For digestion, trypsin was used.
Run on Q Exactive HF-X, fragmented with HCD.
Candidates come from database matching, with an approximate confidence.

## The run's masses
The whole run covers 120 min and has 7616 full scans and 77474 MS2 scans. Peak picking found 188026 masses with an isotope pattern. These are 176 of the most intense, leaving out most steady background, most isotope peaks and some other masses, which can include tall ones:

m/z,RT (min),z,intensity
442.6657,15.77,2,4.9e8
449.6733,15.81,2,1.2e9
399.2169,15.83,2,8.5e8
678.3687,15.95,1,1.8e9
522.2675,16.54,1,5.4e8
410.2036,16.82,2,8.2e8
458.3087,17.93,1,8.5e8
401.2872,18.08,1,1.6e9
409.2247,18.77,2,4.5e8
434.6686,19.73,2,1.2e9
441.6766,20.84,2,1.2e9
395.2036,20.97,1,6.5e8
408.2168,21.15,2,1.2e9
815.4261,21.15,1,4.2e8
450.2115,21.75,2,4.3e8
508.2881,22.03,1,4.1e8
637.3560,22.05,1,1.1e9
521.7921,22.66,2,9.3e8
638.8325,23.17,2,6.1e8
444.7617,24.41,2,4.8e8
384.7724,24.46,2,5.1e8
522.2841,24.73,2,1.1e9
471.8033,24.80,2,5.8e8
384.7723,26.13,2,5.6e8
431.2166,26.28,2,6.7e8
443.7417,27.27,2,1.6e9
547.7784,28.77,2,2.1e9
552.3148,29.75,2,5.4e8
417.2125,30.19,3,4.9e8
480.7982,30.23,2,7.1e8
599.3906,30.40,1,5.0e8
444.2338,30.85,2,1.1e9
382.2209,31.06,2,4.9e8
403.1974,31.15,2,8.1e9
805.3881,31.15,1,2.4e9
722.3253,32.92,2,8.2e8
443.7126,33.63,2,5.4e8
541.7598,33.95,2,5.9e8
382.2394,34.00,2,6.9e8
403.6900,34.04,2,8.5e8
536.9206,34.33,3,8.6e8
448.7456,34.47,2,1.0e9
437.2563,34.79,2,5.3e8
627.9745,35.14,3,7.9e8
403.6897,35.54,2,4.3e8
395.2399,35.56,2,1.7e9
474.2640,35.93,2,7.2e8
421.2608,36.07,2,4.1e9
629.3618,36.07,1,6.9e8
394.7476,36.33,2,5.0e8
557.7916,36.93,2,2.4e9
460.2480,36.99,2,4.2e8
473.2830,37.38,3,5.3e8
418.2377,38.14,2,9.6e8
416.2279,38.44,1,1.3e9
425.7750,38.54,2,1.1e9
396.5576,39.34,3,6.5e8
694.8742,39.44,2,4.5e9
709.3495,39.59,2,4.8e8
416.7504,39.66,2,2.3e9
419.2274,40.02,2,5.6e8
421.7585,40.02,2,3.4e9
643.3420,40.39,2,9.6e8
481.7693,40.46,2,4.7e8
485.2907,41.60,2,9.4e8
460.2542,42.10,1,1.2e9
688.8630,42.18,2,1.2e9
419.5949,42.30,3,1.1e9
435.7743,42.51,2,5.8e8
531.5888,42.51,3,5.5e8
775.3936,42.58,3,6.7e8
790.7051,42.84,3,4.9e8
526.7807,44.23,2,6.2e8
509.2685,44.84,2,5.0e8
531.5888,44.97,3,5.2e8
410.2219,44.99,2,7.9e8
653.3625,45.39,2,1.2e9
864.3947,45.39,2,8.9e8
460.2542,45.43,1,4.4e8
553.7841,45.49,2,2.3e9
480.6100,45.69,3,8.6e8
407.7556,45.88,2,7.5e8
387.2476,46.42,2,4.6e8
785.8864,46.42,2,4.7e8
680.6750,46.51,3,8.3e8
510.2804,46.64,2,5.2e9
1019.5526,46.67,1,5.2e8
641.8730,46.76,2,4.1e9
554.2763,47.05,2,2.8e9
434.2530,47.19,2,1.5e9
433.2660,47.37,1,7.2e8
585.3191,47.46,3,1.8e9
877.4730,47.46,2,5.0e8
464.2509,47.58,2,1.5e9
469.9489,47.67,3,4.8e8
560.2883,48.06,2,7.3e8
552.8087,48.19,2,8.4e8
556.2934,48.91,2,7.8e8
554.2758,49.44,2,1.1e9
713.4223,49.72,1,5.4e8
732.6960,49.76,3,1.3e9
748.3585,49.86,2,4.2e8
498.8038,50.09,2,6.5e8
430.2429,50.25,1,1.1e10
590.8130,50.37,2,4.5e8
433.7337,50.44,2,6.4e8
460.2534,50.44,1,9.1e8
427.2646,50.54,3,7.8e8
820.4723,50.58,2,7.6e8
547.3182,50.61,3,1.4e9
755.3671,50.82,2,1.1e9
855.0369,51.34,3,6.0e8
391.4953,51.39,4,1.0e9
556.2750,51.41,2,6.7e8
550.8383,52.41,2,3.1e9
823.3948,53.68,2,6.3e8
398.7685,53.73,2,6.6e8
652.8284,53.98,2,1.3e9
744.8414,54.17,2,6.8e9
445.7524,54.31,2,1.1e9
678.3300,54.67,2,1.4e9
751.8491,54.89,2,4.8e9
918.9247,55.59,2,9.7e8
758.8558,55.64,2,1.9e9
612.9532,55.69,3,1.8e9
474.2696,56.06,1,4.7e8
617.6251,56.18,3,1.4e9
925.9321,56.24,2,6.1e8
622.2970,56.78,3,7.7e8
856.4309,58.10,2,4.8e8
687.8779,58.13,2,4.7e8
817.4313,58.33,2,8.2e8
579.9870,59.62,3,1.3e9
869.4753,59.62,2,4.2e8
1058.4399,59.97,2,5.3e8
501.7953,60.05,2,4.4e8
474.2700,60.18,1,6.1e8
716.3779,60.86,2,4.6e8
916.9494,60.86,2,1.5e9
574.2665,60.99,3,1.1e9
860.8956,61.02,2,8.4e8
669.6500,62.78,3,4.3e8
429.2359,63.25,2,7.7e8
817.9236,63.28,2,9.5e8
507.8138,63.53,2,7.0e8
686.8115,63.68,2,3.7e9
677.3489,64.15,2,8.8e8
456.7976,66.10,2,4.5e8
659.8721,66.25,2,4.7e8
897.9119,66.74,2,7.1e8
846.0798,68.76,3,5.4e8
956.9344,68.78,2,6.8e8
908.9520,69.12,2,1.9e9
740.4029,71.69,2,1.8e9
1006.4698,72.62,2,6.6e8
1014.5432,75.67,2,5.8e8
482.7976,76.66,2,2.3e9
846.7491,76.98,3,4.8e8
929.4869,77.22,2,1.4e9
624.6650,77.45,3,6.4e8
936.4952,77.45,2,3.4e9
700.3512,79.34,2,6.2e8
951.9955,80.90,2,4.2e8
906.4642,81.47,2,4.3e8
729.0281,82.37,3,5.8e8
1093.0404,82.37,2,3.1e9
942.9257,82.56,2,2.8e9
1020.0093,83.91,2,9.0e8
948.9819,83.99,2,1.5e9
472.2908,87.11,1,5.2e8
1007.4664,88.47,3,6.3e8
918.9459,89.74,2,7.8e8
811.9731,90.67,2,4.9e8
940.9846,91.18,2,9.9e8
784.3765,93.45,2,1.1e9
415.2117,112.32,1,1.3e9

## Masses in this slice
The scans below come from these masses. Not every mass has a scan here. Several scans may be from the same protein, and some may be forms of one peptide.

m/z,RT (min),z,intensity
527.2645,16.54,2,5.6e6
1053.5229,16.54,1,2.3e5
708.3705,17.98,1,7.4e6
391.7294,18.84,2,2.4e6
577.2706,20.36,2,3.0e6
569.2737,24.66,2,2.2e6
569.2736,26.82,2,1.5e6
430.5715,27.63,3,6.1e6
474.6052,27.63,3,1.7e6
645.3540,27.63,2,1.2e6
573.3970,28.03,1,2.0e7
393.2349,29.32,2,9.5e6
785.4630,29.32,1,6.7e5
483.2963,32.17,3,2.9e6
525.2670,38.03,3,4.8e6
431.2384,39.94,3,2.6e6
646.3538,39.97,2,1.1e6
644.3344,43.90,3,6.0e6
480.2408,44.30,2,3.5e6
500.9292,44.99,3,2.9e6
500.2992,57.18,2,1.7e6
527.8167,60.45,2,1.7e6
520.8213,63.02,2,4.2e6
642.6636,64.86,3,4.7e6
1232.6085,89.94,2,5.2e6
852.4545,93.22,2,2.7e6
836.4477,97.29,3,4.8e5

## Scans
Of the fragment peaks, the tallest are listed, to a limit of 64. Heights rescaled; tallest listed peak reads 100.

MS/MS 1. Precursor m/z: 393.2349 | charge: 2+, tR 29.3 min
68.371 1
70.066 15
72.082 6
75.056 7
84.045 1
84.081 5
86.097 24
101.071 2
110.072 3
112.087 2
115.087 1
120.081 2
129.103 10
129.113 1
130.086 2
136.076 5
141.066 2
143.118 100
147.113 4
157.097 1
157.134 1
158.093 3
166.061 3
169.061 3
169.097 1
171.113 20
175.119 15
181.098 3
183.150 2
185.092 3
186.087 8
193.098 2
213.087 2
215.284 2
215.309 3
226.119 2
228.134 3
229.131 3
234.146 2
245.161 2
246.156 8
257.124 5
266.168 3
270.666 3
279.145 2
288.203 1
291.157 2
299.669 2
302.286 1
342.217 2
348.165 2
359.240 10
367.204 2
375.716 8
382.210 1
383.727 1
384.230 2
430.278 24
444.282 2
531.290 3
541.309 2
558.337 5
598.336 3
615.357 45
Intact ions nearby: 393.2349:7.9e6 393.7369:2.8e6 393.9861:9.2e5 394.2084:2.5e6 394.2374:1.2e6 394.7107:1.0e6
Ions assigned: 143.118 -> a2 | 615.357 -> y6 | 86.097 -> imm. L/I | 430.278 -> y4 | 171.113 -> b2 | 175.119 -> y1 | 359.240 -> y3 | 186.087 -> int GQ | 246.156 -> y2 | 558.337 -> y5 | 257.124 -> int GQA | 598.336 -> y6-NH3 | 228.134 -> b3 | 158.093 -> y1-NH3 | 229.131 -> y2-NH3 | 384.230 -> precursor-H2O^2 | 112.087 -> imm. R-NH3 | 541.309 -> y5-NH3 | 101.071 -> imm. Q | 299.669 -> y6-NH3^2 | 342.217 -> y3-NH3 | 84.045 -> imm. Q-NH3 | 129.113 -> imm. R
Call: GIGQAIAR (probable)

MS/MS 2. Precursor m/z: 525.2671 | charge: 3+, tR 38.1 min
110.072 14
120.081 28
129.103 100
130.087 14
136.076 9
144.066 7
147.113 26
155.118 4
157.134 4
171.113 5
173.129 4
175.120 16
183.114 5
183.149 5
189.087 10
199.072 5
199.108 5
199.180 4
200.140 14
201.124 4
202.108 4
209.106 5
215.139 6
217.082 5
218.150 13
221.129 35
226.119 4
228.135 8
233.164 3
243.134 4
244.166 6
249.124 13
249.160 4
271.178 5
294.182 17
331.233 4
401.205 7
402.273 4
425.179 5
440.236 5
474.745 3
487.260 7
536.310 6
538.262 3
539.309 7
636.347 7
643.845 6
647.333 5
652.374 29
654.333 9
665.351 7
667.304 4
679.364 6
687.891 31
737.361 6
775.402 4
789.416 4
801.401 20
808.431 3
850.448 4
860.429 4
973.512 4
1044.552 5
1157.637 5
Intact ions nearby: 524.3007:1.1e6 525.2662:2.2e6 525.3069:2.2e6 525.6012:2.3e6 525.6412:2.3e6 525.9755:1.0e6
Ions assigned: 129.103 -> y1-H2O | 120.081 -> imm. F | 147.113 -> y1 | 294.182 -> y2 | 130.087 -> y1-NH3 | 110.072 -> imm. H | 189.087 -> a2 | 665.351 -> y5 | 643.845 -> y10^2 | 679.364 -> y11^2 | 536.310 -> y4 | 217.082 -> b2 | 199.072 -> b2-H2O | 425.179 -> b4 | 667.304 -> b6 | 538.262 -> b5
Call: DTAHLENKELEFK (confident)

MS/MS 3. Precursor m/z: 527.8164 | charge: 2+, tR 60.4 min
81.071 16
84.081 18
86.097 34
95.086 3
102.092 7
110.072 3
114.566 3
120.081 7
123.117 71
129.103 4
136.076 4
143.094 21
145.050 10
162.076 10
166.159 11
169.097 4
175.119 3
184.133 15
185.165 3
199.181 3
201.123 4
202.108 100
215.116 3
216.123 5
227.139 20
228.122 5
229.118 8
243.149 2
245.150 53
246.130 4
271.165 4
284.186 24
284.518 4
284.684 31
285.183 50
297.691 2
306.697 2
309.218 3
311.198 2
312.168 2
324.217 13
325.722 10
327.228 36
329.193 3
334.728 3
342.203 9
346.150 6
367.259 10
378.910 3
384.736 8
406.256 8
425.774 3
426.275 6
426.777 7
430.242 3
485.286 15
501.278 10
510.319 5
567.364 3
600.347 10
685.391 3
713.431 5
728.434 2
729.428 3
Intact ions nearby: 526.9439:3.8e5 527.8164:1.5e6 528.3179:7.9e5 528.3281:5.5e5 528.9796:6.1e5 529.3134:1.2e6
Ions assigned: 86.097 -> imm. L/I | 600.347 -> y6 | 501.278 -> y5 | 342.203 -> b3 | 229.118 -> b2 | 713.431 -> y7 | 201.123 -> a2 | 175.119 -> y1 | 329.193 -> y3 | 430.242 -> y4 | 215.116 -> y2-NH3 | 312.168 -> y3-NH3
Call: LDILVATPGR (probable)

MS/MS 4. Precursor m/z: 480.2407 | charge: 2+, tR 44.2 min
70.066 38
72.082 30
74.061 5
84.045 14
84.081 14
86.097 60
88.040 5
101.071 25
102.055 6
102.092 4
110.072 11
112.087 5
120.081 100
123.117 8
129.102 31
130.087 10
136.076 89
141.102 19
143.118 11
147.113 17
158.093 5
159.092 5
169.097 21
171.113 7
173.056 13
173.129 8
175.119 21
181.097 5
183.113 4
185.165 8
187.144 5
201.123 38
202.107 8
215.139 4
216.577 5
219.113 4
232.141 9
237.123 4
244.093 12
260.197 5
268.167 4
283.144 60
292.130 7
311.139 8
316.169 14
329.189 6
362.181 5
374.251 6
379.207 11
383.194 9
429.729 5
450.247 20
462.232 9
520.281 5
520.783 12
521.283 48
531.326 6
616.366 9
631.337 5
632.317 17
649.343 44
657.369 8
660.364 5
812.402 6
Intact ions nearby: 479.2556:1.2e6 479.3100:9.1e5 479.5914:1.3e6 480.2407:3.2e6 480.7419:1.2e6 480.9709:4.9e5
Ions assigned: 120.081 -> imm. F | 136.076 -> imm. Y | 283.144 -> a2 | 521.283 -> y4 | 649.343 -> y5 | 101.071 -> imm. Q | 175.119 -> y1 | 450.247 -> y3 | 632.317 -> y5-NH3 | 84.045 -> imm. Q-NH3 | 311.139 -> b2 | 292.130 -> int YQ | 812.402 -> y6 | 158.093 -> y1-NH3 | 112.087 -> imm. R-NH3 | 219.113 -> int AF
Call: FYQAFQR (confident)

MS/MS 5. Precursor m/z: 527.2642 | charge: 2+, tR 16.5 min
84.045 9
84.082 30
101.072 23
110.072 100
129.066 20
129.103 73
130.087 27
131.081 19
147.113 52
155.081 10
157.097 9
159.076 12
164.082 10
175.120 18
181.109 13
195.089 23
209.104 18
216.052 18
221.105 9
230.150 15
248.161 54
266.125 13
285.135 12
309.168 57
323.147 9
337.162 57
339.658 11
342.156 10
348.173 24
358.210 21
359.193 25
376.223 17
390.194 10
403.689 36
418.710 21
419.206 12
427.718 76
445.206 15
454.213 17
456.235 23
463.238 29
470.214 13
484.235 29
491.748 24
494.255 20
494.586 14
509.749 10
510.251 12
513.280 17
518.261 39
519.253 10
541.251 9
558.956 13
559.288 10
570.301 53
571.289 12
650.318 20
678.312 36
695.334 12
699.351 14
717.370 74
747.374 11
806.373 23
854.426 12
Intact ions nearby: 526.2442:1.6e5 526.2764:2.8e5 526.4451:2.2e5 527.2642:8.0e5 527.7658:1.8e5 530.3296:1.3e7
Ions assigned: 110.072 -> imm. H | 427.718 -> y7^2 | 717.370 -> y6 | 129.103 -> y1-H2O | 337.162 -> b4 | 309.168 -> a4 | 248.161 -> y2 | 570.301 -> y5 | 147.113 -> y1 | 518.261 -> precursor-H2O^2 | 403.689 -> b8^2 | 678.312 -> b7 | 84.082 -> imm. K-NH3 | 463.238 -> y8^2 | 484.235 -> b5 | 130.087 -> y1-NH3 | 491.748 -> y9^2 | 101.072 -> a2 | 195.089 -> int GH | 456.235 -> a5 | 806.373 -> b8 | 358.210 -> y3-H2O | 418.710 -> y7-H2O^2 | 650.318 -> a7 | 129.066 -> b2 | 209.104 -> int AH | 454.213 -> b9^2 | 376.223 -> y3 | 513.280 -> y4 | 445.206 -> b9-H2O^2 | 230.150 -> y2-H2O | 181.109 -> int AH-CO | 266.125 -> int HQ | 470.214 -> int FGHQ | 854.426 -> y7 | 285.135 -> int HF | 419.206 -> y7-NH3^2 | 339.658 -> b7^2 | 342.156 -> int HFG | 84.045 -> imm. Q-NH3 | 541.251 -> b6 | 323.147 -> int GHQ
Call: AGAHFGHQTK (confident)

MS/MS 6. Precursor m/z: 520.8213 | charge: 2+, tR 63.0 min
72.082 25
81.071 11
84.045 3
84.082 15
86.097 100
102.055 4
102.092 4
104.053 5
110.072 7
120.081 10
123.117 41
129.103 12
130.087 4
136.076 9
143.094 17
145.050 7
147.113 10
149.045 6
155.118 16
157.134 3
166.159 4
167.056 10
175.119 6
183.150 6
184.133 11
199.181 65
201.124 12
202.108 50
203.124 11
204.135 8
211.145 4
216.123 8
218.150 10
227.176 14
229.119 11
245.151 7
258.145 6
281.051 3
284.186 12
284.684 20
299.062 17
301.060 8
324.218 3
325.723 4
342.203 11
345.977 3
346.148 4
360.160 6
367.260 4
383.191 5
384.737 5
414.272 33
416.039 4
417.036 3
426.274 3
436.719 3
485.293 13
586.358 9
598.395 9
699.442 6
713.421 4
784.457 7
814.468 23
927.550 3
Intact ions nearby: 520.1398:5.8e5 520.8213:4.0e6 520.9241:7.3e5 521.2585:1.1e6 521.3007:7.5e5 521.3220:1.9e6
Ions assigned: 86.097 -> imm. L/I | 199.181 -> a2 | 414.272 -> y4 | 814.468 -> y8 | 84.082 -> imm. K-NH3 | 227.176 -> b2 | 129.103 -> y1-H2O | 342.203 -> b3 | 147.113 -> y1 | 586.358 -> y6 | 204.135 -> y2 | 699.442 -> y7 | 130.087 -> y1-NH3 | 927.550 -> y9
Call: IIDLTAPIGK (confident)
Looks chimeric with: SGLADPLAGLK (2+), giving 258.145 -> b3 | 598.395 -> y6 | 713.421 -> y7 | 784.457 -> y8

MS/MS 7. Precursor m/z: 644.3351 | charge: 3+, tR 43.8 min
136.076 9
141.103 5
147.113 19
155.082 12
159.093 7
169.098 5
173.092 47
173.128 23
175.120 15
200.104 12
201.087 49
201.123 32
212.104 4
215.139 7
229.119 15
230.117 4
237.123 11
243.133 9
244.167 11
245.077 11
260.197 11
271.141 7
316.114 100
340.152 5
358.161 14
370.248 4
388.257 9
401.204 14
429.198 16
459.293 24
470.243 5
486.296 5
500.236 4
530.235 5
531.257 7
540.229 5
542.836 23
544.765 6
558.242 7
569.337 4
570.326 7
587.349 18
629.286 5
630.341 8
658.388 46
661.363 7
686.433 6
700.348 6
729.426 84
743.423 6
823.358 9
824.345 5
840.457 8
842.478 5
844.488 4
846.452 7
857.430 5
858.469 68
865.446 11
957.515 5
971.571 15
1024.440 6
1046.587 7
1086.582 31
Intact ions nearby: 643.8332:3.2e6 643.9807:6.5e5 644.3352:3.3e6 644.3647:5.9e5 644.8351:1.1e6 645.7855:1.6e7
Ions assigned: 201.123 -> b2 | 173.128 -> a2 | 429.198 -> b8-NH3^2 | 175.120 -> y1 | 865.446 -> y16^2 | 630.341 -> y6 | 531.257 -> y5 | 544.765 -> b10^2 | 743.423 -> y7 | 957.515 -> y9 | 842.478 -> y8
Call: TVLDNHGHVDVLVNNAGR as its M+1 isotope (probable)

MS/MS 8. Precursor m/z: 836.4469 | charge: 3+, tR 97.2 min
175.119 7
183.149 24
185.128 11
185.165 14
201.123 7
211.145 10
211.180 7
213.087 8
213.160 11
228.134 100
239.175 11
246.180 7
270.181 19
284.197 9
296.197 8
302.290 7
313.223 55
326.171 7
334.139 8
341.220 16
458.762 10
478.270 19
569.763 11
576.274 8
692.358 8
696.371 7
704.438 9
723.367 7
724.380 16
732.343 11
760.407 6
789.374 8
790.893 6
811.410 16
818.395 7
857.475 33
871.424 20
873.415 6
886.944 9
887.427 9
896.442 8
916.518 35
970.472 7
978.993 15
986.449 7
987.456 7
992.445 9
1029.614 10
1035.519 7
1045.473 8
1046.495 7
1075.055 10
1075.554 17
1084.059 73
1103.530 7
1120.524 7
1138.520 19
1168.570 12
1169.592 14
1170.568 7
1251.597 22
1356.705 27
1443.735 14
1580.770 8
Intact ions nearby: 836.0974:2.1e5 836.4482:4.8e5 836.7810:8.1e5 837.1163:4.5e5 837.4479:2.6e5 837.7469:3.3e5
Ions assigned: 228.134 -> b3 | 1084.059 -> y20^2 | 313.223 -> a4 | 916.518 -> y8 | 1356.705 -> y12 | 183.149 -> int LP-CO | 478.270 -> y4 | 1075.554 -> y20-NH3^2 | 341.220 -> b4 | 978.993 -> y18^2 | 1443.735 -> y13 | 211.145 -> int LP | 1075.055 -> y20-H2O^2 | 1029.614 -> y9 | 458.762 -> y8^2 | 284.197 -> int LGL | 704.438 -> y6 | 213.087 -> int PD | 1035.519 -> y19^2 | 970.472 -> y18-NH3^2 | 246.180 -> y2 | 326.171 -> int DIP | 790.893 -> y14^2
Call: GLGLPITGFAHSPDDIPDLITMVK (confident)

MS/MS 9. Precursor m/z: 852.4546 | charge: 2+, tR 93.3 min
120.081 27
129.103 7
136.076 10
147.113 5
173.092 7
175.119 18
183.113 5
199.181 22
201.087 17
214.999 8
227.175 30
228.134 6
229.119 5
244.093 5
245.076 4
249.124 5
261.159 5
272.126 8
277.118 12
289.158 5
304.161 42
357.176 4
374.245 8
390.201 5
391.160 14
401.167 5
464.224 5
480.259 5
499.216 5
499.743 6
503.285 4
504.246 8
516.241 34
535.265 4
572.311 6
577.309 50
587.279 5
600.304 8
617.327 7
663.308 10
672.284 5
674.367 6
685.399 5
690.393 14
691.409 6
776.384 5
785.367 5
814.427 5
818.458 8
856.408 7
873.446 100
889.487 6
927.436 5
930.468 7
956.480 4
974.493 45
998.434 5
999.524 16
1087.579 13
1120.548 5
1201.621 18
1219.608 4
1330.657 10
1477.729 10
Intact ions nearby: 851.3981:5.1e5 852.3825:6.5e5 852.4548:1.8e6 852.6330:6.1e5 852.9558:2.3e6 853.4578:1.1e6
Ions assigned: 873.446 -> y7 | 974.493 -> y8 | 304.161 -> y2 | 516.241 -> y4 | 227.175 -> b2 | 120.081 -> imm. F | 199.181 -> a2 | 1201.621 -> y10 | 175.119 -> y1 | 391.160 -> int FEN | 1087.579 -> y9 | 277.118 -> int FE | 1330.657 -> y11 | 663.308 -> y5 | 1477.729 -> y12 | 600.304 -> b5-NH3 | 504.246 -> int LFEN | 374.245 -> b3 | 617.327 -> b5 | 228.134 -> int NL | 261.159 -> int LF | 390.201 -> int LFE | 249.124 -> int FE-CO | 244.093 -> int EN | 814.427 -> b7-NH3 | 499.216 -> y4-NH3 | 245.076 -> int DE | 956.480 -> y8-H2O | 357.176 -> int ENL | 503.285 -> b4
Call: ILFENLTPLFPDER (confident)
Looks chimeric with: AEAEAEALAAAAAASEVEEEEDDDEAQLPFSAR (4+), giving 201.087 -> b2 | 272.126 -> b3 | 401.167 -> b4 | 480.259 -> y4 | 577.309 -> y5 | 672.284 -> b7 | 690.393 -> y6 | 785.367 -> b8 | 856.408 -> b9 | 889.487 -> y8 | 927.436 -> b10

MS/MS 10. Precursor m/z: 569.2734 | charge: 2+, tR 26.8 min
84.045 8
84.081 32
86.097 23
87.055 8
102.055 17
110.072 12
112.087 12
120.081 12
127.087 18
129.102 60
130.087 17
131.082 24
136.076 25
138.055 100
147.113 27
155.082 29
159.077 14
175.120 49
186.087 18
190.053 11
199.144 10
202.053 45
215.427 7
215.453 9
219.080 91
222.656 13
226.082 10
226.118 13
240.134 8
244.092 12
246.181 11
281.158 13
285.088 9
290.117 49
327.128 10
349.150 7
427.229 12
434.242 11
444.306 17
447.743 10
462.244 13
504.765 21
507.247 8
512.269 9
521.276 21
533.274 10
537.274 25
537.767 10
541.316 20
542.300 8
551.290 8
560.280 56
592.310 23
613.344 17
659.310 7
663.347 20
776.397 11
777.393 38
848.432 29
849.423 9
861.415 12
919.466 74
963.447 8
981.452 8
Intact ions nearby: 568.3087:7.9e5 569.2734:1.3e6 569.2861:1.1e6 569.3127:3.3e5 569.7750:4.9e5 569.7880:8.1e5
Ions assigned: 219.080 -> b2 | 919.466 -> y10 | 129.102 -> y1-H2O | 290.117 -> b3 | 777.393 -> y8 | 84.081 -> imm. K-NH3 | 155.082 -> b2-CH4SO | 848.432 -> y9 | 147.113 -> y1 | 537.274 -> precursor-CH4SO^2 | 592.310 -> y6 | 521.276 -> y5 | 663.347 -> y7 | 130.087 -> y1-NH3 | 226.118 -> b3-CH4SO | 246.181 -> y2 | 434.242 -> y4 | 87.055 -> imm. N
Call: AM[Oxidation]AANAASGMVK (confident)

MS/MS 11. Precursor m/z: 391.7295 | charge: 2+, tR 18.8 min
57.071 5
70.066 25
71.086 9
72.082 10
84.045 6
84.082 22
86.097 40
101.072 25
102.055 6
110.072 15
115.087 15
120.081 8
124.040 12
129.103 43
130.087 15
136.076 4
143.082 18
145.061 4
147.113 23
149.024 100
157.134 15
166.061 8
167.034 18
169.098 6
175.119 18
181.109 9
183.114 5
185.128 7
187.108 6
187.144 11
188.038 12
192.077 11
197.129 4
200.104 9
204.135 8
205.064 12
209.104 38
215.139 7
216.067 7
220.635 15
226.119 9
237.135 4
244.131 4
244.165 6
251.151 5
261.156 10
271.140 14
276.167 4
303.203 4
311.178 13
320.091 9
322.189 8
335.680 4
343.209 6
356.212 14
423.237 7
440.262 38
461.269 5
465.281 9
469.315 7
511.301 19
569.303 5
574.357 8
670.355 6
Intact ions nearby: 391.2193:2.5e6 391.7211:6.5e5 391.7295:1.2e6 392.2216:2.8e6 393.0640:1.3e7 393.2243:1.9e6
Ions assigned: 129.103 -> y1-H2O | 86.097 -> imm. L/I | 209.104 -> b2 | 147.113 -> y1 | 84.082 -> imm. K-NH3 | 130.087 -> y1-NH3 | 110.072 -> imm. H | 356.212 -> y6^2 | 72.082 -> imm. V | 261.156 -> y2 | 181.109 -> a2 | 322.189 -> b3 | 574.357 -> y5 | 423.237 -> b4 | 461.269 -> y4 | 244.131 -> y2-NH3
Call: AHITVNK (confident)
Looks chimeric with: AAQAPPAR (2+), giving 143.082 -> b2 | 175.119 -> y1 | 271.140 -> b3 | 343.209 -> y3 | 440.262 -> y4 | 511.301 -> y5

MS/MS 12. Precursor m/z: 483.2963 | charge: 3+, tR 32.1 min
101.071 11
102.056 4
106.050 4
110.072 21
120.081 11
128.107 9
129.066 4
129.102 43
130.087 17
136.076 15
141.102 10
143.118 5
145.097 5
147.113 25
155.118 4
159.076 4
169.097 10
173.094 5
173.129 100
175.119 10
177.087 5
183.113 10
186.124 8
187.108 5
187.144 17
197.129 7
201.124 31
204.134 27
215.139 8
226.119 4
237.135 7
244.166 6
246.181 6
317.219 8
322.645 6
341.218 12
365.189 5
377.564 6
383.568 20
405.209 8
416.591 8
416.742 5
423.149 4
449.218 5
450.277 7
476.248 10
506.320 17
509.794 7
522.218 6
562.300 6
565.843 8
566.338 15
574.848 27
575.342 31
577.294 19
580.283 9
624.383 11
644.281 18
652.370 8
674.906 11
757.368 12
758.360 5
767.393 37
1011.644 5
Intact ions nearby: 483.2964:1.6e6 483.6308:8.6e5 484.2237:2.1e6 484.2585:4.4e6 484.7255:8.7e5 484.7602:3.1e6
Ions assigned: 173.129 -> a2 | 129.102 -> y1-H2O | 201.124 -> b2 | 574.848 -> y11^2 | 204.134 -> y2 | 147.113 -> y1 | 110.072 -> imm. H | 383.568 -> y11^3 | 130.087 -> y1-NH3 | 506.320 -> y10^2 | 566.338 -> b11^2 | 674.906 -> y13^2 | 624.383 -> y12^2 | 183.113 -> b2-H2O | 565.843 -> y11-H2O^2 | 317.219 -> y3 | 186.124 -> y2-H2O | 416.591 -> y12^3 | 237.135 -> int VH | 509.794 -> b10^2 | 450.277 -> y13^3 | 173.094 -> int TA | 187.108 -> y2-NH3 | 145.097 -> int TA-CO
Call: VTVHTARPGVIIGK (likely)

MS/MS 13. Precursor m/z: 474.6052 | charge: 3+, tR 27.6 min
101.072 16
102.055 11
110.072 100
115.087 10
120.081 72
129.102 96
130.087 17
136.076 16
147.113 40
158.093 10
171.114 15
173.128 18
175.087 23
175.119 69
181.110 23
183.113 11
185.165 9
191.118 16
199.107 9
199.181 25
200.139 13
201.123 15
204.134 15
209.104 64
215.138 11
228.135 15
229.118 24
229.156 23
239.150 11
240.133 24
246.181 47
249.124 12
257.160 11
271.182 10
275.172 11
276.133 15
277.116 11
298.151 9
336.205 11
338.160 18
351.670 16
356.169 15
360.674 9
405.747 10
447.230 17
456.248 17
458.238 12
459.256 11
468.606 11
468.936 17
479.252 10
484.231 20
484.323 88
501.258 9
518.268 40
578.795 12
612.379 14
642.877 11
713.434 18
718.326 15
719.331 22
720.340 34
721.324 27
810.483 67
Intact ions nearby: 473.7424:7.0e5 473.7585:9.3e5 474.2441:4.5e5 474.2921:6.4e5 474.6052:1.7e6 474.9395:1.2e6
Ions assigned: none made
Call: unidentified

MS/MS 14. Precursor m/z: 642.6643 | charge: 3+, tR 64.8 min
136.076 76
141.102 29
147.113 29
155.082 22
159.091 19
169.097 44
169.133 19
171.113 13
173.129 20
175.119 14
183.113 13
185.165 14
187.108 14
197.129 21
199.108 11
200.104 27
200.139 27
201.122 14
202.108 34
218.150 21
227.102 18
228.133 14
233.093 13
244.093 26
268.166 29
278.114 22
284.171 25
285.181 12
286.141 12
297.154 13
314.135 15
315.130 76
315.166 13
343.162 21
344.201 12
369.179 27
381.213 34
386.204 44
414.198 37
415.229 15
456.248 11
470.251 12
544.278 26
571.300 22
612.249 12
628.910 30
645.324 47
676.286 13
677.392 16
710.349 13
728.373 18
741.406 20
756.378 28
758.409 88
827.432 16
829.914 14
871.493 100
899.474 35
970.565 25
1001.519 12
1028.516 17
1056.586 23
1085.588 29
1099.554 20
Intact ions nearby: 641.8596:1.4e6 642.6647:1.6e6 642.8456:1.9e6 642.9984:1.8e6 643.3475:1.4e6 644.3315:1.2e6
Ions assigned: 169.097 -> b2 | 899.474 -> y8 | 141.102 -> a2 | 268.166 -> b3 | 147.113 -> y1 | 756.378 -> y14^2 | 284.171 -> y2 | 571.300 -> y4 | 1099.554 -> y10 | 741.406 -> y6 | 159.091 -> imm. W | 1028.516 -> y9 | 827.432 -> b8 | 314.135 -> int PES | 829.914 -> y15^2 | 710.349 -> b7-H2O | 470.251 -> y3
Call: APVFPESVAEGTVATWHK (confident)
Looks chimeric with: AGADVILTYYAK (2+), giving 200.104 -> b3 | 218.150 -> y2 | 315.130 -> b4 | 381.213 -> y3 | 414.198 -> b5 | 544.278 -> y4 | 645.324 -> y5 | 758.409 -> y6 | 871.493 -> y7 | 970.565 -> y8 | 1085.588 -> y9

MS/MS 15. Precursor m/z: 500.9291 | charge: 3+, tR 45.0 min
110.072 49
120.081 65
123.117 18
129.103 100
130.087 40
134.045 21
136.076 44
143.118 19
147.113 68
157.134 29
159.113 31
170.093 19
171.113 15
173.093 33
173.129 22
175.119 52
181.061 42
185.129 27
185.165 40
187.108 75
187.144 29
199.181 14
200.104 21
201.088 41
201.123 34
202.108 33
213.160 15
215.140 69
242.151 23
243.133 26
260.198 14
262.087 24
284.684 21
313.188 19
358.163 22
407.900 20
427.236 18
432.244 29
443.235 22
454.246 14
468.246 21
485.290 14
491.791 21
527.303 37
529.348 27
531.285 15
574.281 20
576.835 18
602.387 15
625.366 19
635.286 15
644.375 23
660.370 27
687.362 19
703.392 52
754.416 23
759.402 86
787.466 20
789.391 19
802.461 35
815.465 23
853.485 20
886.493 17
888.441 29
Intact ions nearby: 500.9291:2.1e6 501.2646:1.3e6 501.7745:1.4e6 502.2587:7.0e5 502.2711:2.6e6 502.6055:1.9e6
Ions assigned: 129.103 -> y1-H2O | 147.113 -> y1 | 110.072 -> imm. H | 130.087 -> y1-NH3 | 527.303 -> y9^2 | 262.087 -> b2 | 754.416 -> y6 | 853.485 -> y7 | 313.188 -> y5^2 | 625.366 -> y5 | 576.835 -> y10^2 | 260.198 -> y2
Call: NM[Oxidation]SVSLVEHEVIK (confident)

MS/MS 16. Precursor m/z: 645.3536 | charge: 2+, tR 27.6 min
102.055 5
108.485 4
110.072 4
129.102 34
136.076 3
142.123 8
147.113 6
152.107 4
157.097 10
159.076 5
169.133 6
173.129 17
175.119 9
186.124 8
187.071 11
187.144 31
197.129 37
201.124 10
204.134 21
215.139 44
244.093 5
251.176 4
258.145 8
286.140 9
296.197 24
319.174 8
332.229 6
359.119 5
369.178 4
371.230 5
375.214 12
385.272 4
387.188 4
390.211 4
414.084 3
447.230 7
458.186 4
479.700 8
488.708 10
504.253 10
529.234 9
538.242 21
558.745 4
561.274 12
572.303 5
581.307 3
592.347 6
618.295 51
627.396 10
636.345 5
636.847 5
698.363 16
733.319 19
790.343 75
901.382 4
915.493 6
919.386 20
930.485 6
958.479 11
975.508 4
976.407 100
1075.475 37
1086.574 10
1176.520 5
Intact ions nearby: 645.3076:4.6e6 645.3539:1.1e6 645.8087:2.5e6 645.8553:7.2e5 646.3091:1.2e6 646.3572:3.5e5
Ions assigned: 129.102 -> y1-H2O | 204.134 -> y2 | 698.363 -> b6 | 375.214 -> b3 | 958.479 -> b8 | 1086.574 -> b9 | 186.124 -> y2-H2O | 915.493 -> y8 | 332.229 -> y3 | 592.347 -> y5 | 147.113 -> y1 | 930.485 -> a8 | 636.847 -> precursor-NH3^2 | 572.303 -> b10^2 | 102.055 -> imm. E | 636.345 -> precursor-H2O^2 | 136.076 -> imm. Y
Call: AFRPPEPYKGK (probable)

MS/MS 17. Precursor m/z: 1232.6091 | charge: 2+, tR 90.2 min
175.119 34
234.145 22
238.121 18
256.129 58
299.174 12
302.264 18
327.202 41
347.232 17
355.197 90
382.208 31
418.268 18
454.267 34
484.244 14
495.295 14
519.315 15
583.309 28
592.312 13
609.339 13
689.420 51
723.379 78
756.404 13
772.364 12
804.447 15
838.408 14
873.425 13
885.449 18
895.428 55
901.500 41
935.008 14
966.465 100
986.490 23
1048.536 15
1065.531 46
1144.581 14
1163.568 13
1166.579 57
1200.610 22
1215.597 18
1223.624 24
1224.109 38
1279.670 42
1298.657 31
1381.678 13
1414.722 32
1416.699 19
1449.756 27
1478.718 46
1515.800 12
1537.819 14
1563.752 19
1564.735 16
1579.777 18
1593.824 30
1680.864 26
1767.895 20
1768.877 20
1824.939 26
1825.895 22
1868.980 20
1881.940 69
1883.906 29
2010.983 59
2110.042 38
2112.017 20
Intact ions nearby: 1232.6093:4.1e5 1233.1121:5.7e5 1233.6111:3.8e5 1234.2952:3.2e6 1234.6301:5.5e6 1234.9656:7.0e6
Ions assigned: 966.465 -> y9 | 355.197 -> b4 | 723.379 -> y6 | 1881.940 -> y20 | 2010.983 -> y21 | 256.129 -> b3 | 1166.579 -> y11 | 895.428 -> y8 | 1065.531 -> y10 | 1279.670 -> y12 | 327.202 -> a4 | 1224.109 -> precursor-NH3^2 | 2110.042 -> y22 | 454.267 -> b5 | 175.119 -> y1 | 1298.657 -> b15 | 1593.824 -> y16 | 583.309 -> b6 | 1449.756 -> y14 | 1680.864 -> y17 | 1223.624 -> precursor-H2O^2 | 1767.895 -> y18 | 238.121 -> b3-H2O | 838.408 -> y7
Call: PSAVVEGGSSGSGLLTVAGDGSYQLR (probable)

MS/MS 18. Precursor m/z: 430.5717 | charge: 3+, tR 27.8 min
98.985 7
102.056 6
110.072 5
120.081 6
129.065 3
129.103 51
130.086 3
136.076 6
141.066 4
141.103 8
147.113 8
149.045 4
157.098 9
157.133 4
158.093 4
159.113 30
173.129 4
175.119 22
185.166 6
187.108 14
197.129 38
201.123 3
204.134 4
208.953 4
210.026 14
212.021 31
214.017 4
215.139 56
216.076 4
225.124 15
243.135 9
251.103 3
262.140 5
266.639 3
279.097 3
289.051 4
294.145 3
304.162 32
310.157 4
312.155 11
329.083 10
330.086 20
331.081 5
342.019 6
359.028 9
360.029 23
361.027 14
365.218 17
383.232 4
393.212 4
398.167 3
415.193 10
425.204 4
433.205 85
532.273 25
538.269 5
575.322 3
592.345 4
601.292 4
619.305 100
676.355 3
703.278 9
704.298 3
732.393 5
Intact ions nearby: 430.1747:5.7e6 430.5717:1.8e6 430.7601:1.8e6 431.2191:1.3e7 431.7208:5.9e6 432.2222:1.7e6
The same neutral mass as scan 16, in a different charge state and at about the same time. The peaks in common include scan 16's y1, y2 and y5.
Ions assigned: 129.103 -> y1-H2O | 187.108 -> y2-NH3 | 147.113 -> y1 | 102.056 -> imm. E | 136.076 -> imm. Y | 120.081 -> imm. F | 204.134 -> y2 | 592.345 -> y5 | 130.086 -> y1-NH3 | 575.322 -> y5-NH3
Call: AFRPPEPYKGK (probable)

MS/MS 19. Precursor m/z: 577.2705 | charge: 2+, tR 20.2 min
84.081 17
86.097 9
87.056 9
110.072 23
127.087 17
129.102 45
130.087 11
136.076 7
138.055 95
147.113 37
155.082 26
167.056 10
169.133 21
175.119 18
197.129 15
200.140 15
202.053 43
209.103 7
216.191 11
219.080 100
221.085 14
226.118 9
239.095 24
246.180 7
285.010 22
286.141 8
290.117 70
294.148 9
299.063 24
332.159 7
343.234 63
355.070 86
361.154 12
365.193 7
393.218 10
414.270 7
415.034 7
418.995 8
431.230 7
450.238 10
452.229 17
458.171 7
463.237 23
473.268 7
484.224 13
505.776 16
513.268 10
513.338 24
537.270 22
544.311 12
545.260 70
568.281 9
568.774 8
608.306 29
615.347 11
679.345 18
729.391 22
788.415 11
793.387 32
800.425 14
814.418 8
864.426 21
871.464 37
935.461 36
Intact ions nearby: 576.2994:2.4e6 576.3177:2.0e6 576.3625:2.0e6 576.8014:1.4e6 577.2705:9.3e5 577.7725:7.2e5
Against scan 10, this peptide measures about 15.99 Da heavier. Recurring here: scan 10's b2, b3, y1 and y2. Shifted by that mass: scan 10's y4 to 450.238, y5 to 537.270, y6 to 608.306, y7 to 679.345, y8 to 793.387.
Ions assigned: 219.080 -> b2 | 290.117 -> b3 | 129.102 -> y1-H2O | 147.113 -> y1 | 871.464 -> y10-CH4SO | 935.461 -> y10 | 793.387 -> y8 | 608.306 -> y6 | 155.082 -> b2-CH4SO | 537.270 -> y5 | 729.391 -> y8-CH4SO | 864.426 -> y9 | 679.345 -> y7 | 84.081 -> imm. K-NH3 | 800.425 -> y9-CH4SO | 544.311 -> y6-CH4SO | 361.154 -> b4 | 130.087 -> y1-NH3 | 615.347 -> y7-CH4SO | 393.218 -> y3 | 450.238 -> y4 | 87.056 -> imm. N | 226.118 -> b3-CH4SO | 458.171 -> b5-NH3 | 246.180 -> y2
Call: AM[Oxidation]AANAASGM[Oxidation]VK (confident)

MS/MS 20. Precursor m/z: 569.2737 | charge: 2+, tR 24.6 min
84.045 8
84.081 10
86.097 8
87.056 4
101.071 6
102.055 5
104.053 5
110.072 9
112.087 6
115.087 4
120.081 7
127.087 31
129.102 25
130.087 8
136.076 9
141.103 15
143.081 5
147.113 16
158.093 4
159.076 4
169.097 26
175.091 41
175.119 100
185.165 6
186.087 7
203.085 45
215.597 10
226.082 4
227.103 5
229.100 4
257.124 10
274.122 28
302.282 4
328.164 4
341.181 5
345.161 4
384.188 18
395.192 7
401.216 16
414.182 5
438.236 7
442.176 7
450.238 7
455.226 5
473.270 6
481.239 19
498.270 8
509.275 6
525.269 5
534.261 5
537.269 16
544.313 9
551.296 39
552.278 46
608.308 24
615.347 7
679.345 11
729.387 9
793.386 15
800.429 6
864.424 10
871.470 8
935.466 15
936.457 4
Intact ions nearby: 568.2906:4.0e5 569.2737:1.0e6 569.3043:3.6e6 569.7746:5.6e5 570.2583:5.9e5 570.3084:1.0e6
Compared with scan 19, this peptide measures about 15.99 Da lighter. Shared peaks include that scan's y1, y4, y5, y6, y7, y8, y9 and y10. Shifted by that mass: scan 19's b2 to 203.085, b3 to 274.122, b4 to 345.161.
Ions assigned: 203.085 -> b2 | 175.091 -> a2 | 274.122 -> b3 | 129.102 -> y1-H2O | 608.308 -> y6 | 537.269 -> y5 | 147.113 -> y1 | 935.466 -> y10 | 793.386 -> y8 | 679.345 -> y7 | 864.424 -> y9 | 257.124 -> int AAN | 84.081 -> imm. K-NH3 | 544.313 -> y6-CH4SO | 729.387 -> y8-CH4SO | 130.087 -> y1-NH3 | 615.347 -> y7-CH4SO | 450.238 -> y4 | 442.176 -> b5-NH3 | 473.270 -> y5-CH4SO | 800.429 -> y9-CH4SO | 104.053 -> imm. M | 345.161 -> b4 | 87.056 -> imm. N | 328.164 -> int AANA
Call: AMAANAASGM[Oxidation]VK (confident)

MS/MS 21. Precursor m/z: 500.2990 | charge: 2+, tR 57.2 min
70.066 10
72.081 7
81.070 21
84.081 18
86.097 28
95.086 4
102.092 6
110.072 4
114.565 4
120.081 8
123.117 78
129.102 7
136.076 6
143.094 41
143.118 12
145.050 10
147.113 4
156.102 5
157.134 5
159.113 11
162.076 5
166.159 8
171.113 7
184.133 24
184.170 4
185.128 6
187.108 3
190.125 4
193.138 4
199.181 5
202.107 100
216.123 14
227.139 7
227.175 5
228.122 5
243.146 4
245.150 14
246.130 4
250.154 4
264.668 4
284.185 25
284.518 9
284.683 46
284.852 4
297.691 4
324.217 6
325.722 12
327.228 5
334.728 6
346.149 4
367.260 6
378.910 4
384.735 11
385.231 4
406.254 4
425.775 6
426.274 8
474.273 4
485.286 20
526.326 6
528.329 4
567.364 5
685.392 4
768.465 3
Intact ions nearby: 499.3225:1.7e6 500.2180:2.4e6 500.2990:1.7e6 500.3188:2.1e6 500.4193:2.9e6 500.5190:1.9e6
Ions assigned: 86.097 -> imm. L/I | 84.081 -> imm. K-NH3 | 143.118 -> a2 | 70.066 -> imm. P | 72.081 -> imm. V | 171.113 -> b2 | 129.102 -> y1-H2O | 526.326 -> b5 | 147.113 -> y1 | 474.273 -> y4
Call: AVLLEPVMK (probable)

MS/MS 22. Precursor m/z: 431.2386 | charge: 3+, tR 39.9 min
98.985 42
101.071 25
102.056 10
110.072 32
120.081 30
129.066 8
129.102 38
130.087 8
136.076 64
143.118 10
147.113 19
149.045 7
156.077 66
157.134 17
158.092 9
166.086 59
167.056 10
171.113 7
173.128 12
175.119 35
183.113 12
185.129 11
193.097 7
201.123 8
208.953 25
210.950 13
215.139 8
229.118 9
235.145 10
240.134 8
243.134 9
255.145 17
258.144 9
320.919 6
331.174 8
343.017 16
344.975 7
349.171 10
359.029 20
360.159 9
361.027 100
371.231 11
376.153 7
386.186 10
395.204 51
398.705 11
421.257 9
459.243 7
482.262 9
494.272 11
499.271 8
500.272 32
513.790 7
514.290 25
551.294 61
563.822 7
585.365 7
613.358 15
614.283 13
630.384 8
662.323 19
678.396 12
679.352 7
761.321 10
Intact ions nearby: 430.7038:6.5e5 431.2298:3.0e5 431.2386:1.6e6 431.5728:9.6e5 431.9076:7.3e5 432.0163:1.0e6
Ions assigned: 136.076 -> imm. Y | 551.294 -> y5 | 395.204 -> y3 | 175.119 -> y1 | 500.272 -> b4 | 101.071 -> imm. Q | 662.323 -> y6-NH3 | 613.358 -> b5 | 371.231 -> b3 | 494.272 -> y4 | 102.056 -> imm. E | 482.262 -> b4-H2O | 258.144 -> b2 | 158.092 -> y1-NH3 | 240.134 -> b2-H2O | 585.365 -> a5 | 679.352 -> y6
Call: KELEIQGVGYR (confident)

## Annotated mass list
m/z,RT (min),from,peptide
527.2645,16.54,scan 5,AGAHFGHQTK
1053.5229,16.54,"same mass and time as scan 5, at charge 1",AGAHFGHQTK
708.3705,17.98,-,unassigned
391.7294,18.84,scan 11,AHITVNK
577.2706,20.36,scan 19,AM[Oxidation]AANAASGM[Oxidation]VK
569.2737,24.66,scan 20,AMAANAASGM[Oxidation]VK
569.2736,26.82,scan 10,AM[Oxidation]AANAASGMVK
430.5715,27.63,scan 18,AFRPPEPYKGK
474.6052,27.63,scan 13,unassigned
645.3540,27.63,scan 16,AFRPPEPYKGK
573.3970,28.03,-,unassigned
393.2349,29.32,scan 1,GIGQAIAR
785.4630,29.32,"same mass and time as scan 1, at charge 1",GIGQAIAR
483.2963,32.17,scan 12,VTVHTARPGVIIGK (uncertain)
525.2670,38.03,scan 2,DTAHLENKELEFK
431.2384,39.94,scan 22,KELEIQGVGYR
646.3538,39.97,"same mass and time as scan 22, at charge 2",KELEIQGVGYR
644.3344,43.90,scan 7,TVLDNHGHVDVLVNNAGR as its M+1 isotope
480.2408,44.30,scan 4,FYQAFQR
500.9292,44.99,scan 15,NM[Oxidation]SVSLVEHEVIK
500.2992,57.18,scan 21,AVLLEPVMK
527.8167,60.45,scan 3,LDILVATPGR
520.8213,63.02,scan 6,IIDLTAPIGK
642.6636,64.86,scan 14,APVFPESVAEGTVATWHK
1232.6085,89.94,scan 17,PSAVVEGGSSGSGLLTVAGDGSYQLR
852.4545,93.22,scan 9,ILFENLTPLFPDER
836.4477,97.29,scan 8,GLGLPITGFAHSPDDIPDLITMVK